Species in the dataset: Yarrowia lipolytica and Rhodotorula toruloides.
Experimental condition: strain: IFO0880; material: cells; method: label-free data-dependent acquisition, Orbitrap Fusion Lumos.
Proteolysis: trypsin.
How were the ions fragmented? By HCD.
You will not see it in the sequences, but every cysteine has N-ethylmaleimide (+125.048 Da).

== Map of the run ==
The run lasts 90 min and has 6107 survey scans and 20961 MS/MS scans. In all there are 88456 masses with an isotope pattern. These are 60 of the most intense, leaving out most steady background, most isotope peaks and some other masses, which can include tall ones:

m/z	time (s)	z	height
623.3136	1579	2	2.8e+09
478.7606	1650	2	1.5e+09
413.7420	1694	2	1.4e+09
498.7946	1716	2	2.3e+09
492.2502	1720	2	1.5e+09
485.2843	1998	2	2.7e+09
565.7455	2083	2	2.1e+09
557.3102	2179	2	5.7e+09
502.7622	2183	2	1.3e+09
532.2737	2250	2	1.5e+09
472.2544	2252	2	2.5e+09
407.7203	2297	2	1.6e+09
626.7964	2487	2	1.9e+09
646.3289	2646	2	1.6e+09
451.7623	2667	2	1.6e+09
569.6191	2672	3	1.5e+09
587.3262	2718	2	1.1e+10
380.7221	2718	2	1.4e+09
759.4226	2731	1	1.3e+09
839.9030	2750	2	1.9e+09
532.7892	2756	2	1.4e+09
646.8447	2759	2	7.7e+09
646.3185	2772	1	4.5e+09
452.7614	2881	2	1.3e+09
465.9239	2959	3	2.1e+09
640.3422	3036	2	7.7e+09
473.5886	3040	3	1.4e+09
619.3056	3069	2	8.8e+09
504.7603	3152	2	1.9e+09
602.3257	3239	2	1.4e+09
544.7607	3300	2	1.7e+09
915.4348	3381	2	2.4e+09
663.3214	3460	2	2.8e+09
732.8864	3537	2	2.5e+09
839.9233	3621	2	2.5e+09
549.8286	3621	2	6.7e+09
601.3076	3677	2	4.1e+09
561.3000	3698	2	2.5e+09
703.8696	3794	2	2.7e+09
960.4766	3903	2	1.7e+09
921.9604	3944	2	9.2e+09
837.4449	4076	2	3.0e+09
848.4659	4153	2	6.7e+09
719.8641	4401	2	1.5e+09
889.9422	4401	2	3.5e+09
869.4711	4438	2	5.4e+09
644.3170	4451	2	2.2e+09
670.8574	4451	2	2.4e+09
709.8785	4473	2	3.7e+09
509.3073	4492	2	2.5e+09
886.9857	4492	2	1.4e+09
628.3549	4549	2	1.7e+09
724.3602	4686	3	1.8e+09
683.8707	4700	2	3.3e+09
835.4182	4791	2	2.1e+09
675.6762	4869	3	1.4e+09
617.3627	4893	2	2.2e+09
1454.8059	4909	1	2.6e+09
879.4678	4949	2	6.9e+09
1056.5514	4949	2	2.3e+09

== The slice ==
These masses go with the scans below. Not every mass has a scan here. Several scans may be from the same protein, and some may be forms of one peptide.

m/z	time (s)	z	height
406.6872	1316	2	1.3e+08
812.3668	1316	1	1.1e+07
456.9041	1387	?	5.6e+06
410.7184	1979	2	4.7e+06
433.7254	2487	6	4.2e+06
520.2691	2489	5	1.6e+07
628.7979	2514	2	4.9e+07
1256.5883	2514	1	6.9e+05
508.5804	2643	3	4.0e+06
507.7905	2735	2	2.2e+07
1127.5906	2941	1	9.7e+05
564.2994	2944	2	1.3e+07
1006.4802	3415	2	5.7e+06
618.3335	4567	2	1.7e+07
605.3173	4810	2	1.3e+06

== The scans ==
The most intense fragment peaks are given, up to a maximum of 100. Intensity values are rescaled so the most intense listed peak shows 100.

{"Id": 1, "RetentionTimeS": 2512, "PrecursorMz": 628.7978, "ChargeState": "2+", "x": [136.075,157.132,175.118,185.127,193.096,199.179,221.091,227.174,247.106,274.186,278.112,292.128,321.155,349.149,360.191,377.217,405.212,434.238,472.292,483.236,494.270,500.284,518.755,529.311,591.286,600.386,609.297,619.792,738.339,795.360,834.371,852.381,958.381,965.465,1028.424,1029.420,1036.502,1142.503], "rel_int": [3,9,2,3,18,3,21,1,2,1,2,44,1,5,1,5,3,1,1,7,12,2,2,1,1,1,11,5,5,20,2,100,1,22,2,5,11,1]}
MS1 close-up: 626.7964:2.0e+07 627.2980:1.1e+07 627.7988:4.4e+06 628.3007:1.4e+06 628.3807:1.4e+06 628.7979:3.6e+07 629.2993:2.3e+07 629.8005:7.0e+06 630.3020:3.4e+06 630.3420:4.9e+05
Assignment: GYAIGGEDGYVR
Confidence in the match: very strong
Peak identities:
136.08	immonium Y
157.13	internal AI-28
175.12	y1
185.13	internal AI
193.10	a2
221.09	b2
274.19	y2
292.13	b3
377.22	a4
405.21	b4
483.24	y9^2
494.27	y4
518.76	y10^2
591.29	y5-18
609.30	y5
619.79	parent-18^2
738.34	y6
795.36	y7
834.37	y8-18
852.38	y8
965.47	y9
1036.50	y10

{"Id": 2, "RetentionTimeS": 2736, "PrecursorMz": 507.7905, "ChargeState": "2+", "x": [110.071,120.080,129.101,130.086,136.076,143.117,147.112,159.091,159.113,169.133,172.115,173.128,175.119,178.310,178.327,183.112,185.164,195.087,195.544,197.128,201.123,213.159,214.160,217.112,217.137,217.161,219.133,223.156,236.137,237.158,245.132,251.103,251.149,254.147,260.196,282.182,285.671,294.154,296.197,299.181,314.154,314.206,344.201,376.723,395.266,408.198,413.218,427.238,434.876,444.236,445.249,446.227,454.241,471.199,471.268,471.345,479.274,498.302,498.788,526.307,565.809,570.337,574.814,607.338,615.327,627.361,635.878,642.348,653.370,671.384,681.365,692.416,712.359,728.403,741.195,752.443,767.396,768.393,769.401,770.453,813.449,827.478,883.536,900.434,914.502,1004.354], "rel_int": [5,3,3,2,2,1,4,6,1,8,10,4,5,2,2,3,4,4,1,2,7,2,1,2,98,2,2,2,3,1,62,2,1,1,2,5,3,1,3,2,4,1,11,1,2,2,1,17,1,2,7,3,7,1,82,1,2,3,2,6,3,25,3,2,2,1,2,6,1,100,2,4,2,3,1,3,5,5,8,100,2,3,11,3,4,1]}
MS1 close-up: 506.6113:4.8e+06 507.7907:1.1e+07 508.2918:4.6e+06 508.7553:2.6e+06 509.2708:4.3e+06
Assignment: MLVTVPAQR
Confidence in the match: very strong
Peak identities:
169.13	internal VP-28
173.13	internal VT-28
175.12	y1
183.11	internal VT-18
185.16	internal LV-28
197.13	internal VP
201.12	internal VT
213.16	internal LV
217.14	a2
236.14	y4^2
245.13	b2
285.67	y5^2
296.20	internal LVT-18
314.21	internal LVT
344.20	b3
376.72	y7-18^2
427.24	b4-18
445.25	b4
454.24	y4-17
471.27	y4
498.79	parent-18^2
526.31	b5-18
570.34	y5
653.37	y6-18
671.38	y6
752.44	y7-18
770.45	y7
883.54	y8

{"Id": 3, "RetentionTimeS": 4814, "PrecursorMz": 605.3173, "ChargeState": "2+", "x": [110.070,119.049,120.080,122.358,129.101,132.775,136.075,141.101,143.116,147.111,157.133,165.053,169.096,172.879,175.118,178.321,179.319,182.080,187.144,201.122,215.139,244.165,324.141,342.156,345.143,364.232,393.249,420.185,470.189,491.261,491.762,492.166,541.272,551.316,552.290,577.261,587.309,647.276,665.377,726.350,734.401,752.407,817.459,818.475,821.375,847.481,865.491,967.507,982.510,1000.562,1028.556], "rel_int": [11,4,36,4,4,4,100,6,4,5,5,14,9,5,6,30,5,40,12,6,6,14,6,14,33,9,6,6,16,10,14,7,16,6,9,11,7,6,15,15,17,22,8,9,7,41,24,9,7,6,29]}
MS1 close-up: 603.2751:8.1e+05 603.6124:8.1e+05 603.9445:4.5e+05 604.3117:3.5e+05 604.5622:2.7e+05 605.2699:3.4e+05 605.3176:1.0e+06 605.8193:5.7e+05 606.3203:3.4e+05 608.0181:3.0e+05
Assignment: GFHPLISIYY
Confidence in the match: very strong
Peak identities:
110.07	immonium H
120.08	immonium F
136.08	immonium Y
182.08	y1
201.12	internal IS
324.14	b3-18
342.16	b3
345.14	y2
552.29	b5
665.38	b6
734.40	b7-18
752.41	b7
847.48	b8-18
865.49	b8
1000.56	a9
1028.56	b9

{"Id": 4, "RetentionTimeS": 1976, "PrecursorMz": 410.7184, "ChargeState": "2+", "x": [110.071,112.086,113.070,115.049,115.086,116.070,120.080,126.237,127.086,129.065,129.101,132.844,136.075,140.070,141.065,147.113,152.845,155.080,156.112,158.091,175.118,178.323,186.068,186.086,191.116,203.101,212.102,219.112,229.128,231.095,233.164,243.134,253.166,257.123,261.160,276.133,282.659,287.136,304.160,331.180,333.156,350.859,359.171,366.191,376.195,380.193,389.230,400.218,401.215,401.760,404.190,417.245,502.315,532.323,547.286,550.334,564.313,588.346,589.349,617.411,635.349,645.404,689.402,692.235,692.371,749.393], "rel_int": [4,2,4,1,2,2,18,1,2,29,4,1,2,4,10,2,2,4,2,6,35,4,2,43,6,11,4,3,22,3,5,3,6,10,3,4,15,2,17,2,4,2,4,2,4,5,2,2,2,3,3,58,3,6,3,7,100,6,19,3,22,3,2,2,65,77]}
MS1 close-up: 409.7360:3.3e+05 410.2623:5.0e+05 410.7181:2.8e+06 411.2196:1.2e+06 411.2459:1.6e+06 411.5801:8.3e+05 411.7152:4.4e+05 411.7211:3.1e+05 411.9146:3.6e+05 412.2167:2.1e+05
Assignment: AGGAFLER
Confidence in the match: very strong
Peak identities:
112.09	immonium R-17
115.05	internal GG
120.08	immonium F
129.07	b2
158.09	a3
175.12	y1
186.09	b3
191.12	internal AF-28
219.11	internal AF
229.13	a4
233.16	internal FL-28
243.13	internal LE
257.12	b4
261.16	internal FL
276.13	internal GAF
282.66	y4^2
287.14	y2-17
304.16	y2
333.16	internal GGAF
366.19	y7-18^2
376.20	a5
400.22	y3-17
404.19	b5
417.25	y3
547.29	y4-17
564.31	y4
635.35	y5
692.37	y6
749.39	y7

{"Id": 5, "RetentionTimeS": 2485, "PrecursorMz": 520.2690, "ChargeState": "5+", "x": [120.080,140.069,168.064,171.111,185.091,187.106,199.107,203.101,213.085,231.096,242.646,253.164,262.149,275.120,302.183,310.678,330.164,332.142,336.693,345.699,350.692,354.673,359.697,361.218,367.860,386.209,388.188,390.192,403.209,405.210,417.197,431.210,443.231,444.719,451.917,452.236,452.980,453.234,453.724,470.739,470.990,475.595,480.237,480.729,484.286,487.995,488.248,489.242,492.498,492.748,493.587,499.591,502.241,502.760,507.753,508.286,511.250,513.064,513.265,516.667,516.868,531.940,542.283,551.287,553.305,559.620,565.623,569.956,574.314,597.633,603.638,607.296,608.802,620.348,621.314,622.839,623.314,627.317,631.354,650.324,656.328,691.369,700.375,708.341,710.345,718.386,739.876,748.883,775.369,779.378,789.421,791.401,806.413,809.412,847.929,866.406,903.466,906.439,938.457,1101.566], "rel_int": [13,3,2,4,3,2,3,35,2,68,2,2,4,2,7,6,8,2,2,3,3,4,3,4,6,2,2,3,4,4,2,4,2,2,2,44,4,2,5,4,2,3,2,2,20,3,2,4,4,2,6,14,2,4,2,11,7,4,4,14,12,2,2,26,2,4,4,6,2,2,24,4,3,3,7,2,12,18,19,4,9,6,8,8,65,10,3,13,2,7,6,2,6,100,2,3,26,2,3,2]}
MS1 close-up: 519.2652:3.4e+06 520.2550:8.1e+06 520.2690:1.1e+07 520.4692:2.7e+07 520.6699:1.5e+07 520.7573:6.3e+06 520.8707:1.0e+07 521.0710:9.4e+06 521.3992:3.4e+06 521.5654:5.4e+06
Assignment: LRVDFSATTRPHDPTPGEYRGPK
Confidence in the match: very strong
Peak identities:
120.08	immonium F
171.11	internal PT-28
185.09	internal DP-28
199.11	internal PT
203.10	internal TT
213.09	internal DP
242.65	b4^2
253.16	b2-17
310.68	y5^2
350.69	b6-18^2
359.70	b6^2
367.86	y10^3
386.21	b7-18^2
443.23	y8-18^2
452.24	y8^2
484.29	b4
499.59	b13^3
502.76	y9^2
516.67	parent-18^5
516.87	parent-17^5
531.94	b14^3
542.28	y10-18^2
551.29	y10^2
565.62	b15^3
569.96	y15^3
574.31	b10^2
603.64	y16^3
608.80	y11^2
620.35	y5
622.84	b11^2
627.32	y17^3
631.35	b5
656.33	y18^3
691.37	b12^2
700.38	b6-18
718.39	b6
739.88	b13-18^2
748.88	b13^2
789.42	b7
806.41	y7
847.93	b15^2
903.47	y8
1101.57	y10

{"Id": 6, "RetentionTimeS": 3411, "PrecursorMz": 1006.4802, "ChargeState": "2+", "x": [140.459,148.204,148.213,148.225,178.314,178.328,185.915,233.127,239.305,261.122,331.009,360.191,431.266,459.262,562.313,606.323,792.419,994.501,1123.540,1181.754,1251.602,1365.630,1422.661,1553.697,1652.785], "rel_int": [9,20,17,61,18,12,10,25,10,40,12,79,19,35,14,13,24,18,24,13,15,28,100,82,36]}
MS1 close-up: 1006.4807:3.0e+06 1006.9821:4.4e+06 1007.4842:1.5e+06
Assignment: PYVVMGGGQEAMSVTTTGAR
Confidence in the match: very strong
Peak identities:
233.13	a2
261.12	b2
360.19	b3
431.27	a4
459.26	b4
606.32	y6
792.42	y8
994.50	y10
1123.54	y11
1251.60	y12
1365.63	y14
1422.66	y15
1553.70	y16
1652.79	y17

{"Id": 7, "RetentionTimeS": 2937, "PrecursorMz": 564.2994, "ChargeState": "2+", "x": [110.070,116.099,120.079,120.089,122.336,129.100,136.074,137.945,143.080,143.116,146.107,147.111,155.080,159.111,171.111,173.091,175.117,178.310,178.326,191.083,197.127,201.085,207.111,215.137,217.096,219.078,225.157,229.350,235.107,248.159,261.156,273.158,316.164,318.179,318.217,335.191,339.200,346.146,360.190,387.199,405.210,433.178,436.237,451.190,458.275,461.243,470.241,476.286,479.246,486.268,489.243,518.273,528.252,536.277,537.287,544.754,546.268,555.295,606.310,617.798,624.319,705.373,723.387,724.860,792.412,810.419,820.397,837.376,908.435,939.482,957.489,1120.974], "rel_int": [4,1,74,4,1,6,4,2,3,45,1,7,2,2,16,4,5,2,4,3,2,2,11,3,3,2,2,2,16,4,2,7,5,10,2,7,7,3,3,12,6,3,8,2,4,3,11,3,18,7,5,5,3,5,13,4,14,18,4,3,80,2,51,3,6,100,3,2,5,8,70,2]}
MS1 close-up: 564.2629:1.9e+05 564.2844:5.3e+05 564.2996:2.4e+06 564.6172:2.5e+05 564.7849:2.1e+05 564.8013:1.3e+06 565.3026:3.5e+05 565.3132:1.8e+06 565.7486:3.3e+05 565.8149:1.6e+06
Assignment: GLFSVSTTSTK
Confidence in the match: very strong
Peak identities:
120.08	immonium F
129.10	y1-18
143.12	a2
147.11	y1
171.11	b2
207.11	internal FS-28
217.10	internal FS-18
235.11	internal FS
248.16	y2
261.16	internal LF
318.18	b3
335.19	y3
387.20	b4-18
405.21	b4
436.24	y4
470.24	y9-18^2
479.25	y9^2
486.27	b5-18
537.29	y5
555.30	parent-18^2
606.31	y6-18
624.32	y6
705.37	y7-18
723.39	y7
792.41	y8-18
810.42	y8
939.48	y9-18
957.49	y9

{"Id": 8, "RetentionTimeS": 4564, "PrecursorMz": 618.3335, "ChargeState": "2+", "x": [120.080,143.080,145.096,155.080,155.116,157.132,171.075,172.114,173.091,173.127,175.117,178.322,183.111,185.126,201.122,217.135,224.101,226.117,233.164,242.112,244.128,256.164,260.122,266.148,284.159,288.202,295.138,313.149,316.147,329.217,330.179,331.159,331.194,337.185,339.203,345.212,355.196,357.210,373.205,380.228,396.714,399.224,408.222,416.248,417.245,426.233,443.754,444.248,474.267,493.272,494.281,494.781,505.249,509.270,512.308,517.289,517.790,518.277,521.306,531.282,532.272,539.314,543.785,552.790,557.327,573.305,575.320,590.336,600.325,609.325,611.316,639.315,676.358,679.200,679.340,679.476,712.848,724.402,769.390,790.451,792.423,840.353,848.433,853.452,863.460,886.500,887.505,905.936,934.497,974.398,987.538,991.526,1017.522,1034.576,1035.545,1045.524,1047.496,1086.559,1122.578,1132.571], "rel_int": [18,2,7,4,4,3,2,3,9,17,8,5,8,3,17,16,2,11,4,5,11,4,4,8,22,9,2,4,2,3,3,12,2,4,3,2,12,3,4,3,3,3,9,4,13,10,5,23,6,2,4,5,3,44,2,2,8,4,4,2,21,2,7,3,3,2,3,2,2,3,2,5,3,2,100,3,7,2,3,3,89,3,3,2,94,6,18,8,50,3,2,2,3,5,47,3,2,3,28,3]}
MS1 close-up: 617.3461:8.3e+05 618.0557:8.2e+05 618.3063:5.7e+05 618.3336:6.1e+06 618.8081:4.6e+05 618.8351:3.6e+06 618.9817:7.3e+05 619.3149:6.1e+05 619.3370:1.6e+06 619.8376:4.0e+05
Assignment: LSTAAIFDELR
Confidence in the match: very strong
Peak identities:
120.08	immonium F
143.08	internal AA
145.10	internal TA-28
155.08	internal TA-18
157.13	internal AI-28
173.09	internal TA
173.13	a2
175.12	y1
183.11	b2-18
185.13	internal AI
201.12	b2
226.12	internal TAA-18
242.11	internal STA-18
244.13	internal TAA
256.16	internal AAI
260.12	internal STA
284.16	b3-18
288.20	y2
331.16	internal STAA
345.21	a4
355.20	b4-18
357.21	internal TAAI
373.21	b4
396.71	y6^2
416.25	a5
417.25	y3
426.23	b5-18
444.25	b5
509.27	y9-18^2
518.28	y9^2
532.27	y4
539.31	b6-18
552.79	y10-18^2
557.33	b6
609.33	parent-18^2
679.34	y5
792.42	y6
863.46	y7
934.50	y8
1035.55	y9
1122.58	y10

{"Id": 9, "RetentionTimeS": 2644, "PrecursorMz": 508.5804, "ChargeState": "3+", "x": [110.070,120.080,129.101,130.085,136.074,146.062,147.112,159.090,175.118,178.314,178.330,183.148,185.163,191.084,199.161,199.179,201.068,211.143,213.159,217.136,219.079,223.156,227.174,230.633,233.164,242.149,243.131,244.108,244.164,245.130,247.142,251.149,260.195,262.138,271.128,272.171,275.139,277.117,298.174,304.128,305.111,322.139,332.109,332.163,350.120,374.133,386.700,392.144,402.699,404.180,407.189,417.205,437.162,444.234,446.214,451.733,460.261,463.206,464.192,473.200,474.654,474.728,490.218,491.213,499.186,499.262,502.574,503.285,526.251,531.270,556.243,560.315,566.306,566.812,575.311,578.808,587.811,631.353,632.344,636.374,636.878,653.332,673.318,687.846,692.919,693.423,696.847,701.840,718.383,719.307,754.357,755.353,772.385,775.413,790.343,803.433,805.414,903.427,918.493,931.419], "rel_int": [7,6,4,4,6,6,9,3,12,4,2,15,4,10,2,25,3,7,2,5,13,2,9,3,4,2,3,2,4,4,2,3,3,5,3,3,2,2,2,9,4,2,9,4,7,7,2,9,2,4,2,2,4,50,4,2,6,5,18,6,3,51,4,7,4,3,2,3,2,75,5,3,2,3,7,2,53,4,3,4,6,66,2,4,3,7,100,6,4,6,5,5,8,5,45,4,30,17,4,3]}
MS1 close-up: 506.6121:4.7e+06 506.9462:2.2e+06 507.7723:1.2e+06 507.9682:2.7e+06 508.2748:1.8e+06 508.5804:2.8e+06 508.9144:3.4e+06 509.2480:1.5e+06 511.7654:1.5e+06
Assignment: MSMLLGSSAADRER
Confidence in the match: very strong
Peak identities:
175.12	y1
191.08	a2
199.18	internal LL-28
201.07	b2-18
217.14	internal ML-28
219.08	b2
227.17	internal LL
230.63	y3^2
245.13	internal ML
332.11	b3-18
332.16	internal SML
350.12	b3
402.70	y7^2
446.21	y8^2
460.26	y3
463.21	b4
474.73	y9^2
502.57	parent-18^3
531.27	y10^2
578.81	y11-18^2
587.81	y11^2
653.33	y12^2
687.85	y13-18^2
696.85	y13^2

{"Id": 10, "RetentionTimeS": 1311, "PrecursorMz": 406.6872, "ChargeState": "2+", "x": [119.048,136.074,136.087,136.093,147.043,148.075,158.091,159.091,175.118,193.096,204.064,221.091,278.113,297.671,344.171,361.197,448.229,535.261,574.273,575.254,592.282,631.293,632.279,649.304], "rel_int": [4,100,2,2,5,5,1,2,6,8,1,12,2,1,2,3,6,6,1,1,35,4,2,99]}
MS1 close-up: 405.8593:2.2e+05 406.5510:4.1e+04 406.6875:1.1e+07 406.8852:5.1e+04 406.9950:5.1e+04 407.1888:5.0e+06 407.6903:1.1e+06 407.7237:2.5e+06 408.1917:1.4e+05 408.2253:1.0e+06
Assignment: YGGSSWR
Confidence in the match: very strong
Peak identities:
136.07	immonium Y
158.09	y1-17
159.09	immonium W
175.12	y1
193.10	a2
221.09	b2
278.11	b3
344.17	y2-17
361.20	y2
448.23	y3
535.26	y4
574.27	y5-18
575.25	y5-17
592.28	y5
631.29	y6-18
632.28	y6-17
649.30	y6

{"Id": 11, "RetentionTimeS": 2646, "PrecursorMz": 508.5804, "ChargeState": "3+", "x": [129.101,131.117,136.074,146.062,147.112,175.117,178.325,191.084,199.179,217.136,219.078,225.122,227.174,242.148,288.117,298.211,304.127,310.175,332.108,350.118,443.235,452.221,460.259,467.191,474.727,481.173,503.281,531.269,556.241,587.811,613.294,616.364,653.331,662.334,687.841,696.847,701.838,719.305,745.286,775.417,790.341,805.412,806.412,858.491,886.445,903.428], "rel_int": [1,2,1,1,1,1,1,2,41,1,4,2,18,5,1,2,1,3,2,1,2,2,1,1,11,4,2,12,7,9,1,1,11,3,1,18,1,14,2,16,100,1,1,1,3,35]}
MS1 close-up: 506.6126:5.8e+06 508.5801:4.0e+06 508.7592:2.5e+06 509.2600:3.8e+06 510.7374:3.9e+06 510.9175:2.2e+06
Same precursor as scan 9 and at about the same time. Shared peaks include scan 9's b3, y1, y3, y9^2, y10^2, y11^2, y12^2 and y13^2.
Assignment: MSMLLGSSAADRER
Confidence in the match: very strong
Peak identities:
175.12	y1
191.08	a2
219.08	b2
332.11	b3-18
350.12	b3
443.24	y3-17
460.26	y3
474.73	y9^2
531.27	y10^2
587.81	y11^2
653.33	y12^2
687.84	y13-18^2
696.85	y13^2

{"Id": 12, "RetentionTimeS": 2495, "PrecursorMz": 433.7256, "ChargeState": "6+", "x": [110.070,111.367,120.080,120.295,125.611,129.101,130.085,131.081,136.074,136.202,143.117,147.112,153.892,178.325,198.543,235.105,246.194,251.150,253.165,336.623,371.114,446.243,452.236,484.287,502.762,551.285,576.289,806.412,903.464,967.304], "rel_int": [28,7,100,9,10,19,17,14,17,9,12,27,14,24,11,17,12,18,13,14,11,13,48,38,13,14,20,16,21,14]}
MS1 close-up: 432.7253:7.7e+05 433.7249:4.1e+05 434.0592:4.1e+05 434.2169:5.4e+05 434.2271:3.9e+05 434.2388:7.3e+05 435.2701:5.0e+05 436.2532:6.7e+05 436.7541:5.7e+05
Same neutral mass as scan 5, in a different charge state and at about the same time. The peaks in common include that scan's b4, y7, y8, y8^2, y9^2 and y10^2.
Assignment: LRVDFSATTRPHDPTPGEYRGPK
Confidence in the match: strong
Peak identities:
110.07	immonium H
120.08	immonium F
129.10	y1-18
130.09	y1-17
136.07	immonium Y
147.11	y1
235.11	internal FS
253.17	b2-17
452.24	y8^2
484.29	b4
502.76	y9^2
551.29	y10^2
806.41	y7
903.46	y8

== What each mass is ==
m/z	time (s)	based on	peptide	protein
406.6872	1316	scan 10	YGGSSWR	RRM domain-containing protein (A0A2T0A2U8)
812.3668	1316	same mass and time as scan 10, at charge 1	YGGSSWR	RRM domain-containing protein (A0A2T0A2U8)
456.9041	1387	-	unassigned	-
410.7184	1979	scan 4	AGGAFLER	non-specific serine/threonine protein kinase (A0A0K3CLD7)
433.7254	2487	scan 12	LRVDFSATTRPHDPTPGEYRGPK	RRM domain-containing protein (A0A2T0A2U8)
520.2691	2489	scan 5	LRVDFSATTRPHDPTPGEYRGPK	RRM domain-containing protein (A0A2T0A2U8)
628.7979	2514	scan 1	GYAIGGEDGYVR	TIF34
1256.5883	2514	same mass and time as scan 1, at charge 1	GYAIGGEDGYVR	TIF34
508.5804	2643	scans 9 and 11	MSMLLGSSAADRER	non-specific serine/threonine protein kinase (A0A0K3CLD7)
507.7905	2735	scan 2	MLVTVPAQR	non-specific serine/threonine protein kinase (A0A0K3CLD7)
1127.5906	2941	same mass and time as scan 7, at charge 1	GLFSVSTTSTK	non-specific serine/threonine protein kinase (A0A0K3CLD7)
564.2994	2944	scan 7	GLFSVSTTSTK	non-specific serine/threonine protein kinase (A0A0K3CLD7)
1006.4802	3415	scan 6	PYVVMGGGQEAMSVTTTGAR	TIF34
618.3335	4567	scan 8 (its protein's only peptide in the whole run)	LSTAAIFDELR	ER membrane protein complex subunit 2 (A0A0K3CNK8) (rests on one peptide)
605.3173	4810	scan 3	GFHPLISIYY	non-specific serine/threonine protein kinase (A0A0K3CLD7)

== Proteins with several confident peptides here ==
- Scans 1 and 6: 2 peptides of Eukaryotic translation initiation factor 3 subunit I (TIF34, A0A511KMB4). These scans cover residues 255-274 and 312-323 of its 345 residues.
- Scans 2, 3, 4, 7, 9 and 11: 5 peptides of non-specific serine/threonine protein kinase (FGENESH: predicted gene_9.472, A0A0K3CLD7). These scans cover residues 822-830, 1005-1014, 1153-1166, 1322-1329 and 1412-1422 of its 1627 residues.
- Scans 5, 10 and 12: 2 peptides of RRM domain-containing protein (AAT19DRAFT_9652, A0A2T0A2U8). These scans cover residues 74-96 and 135-141 of its 260 residues.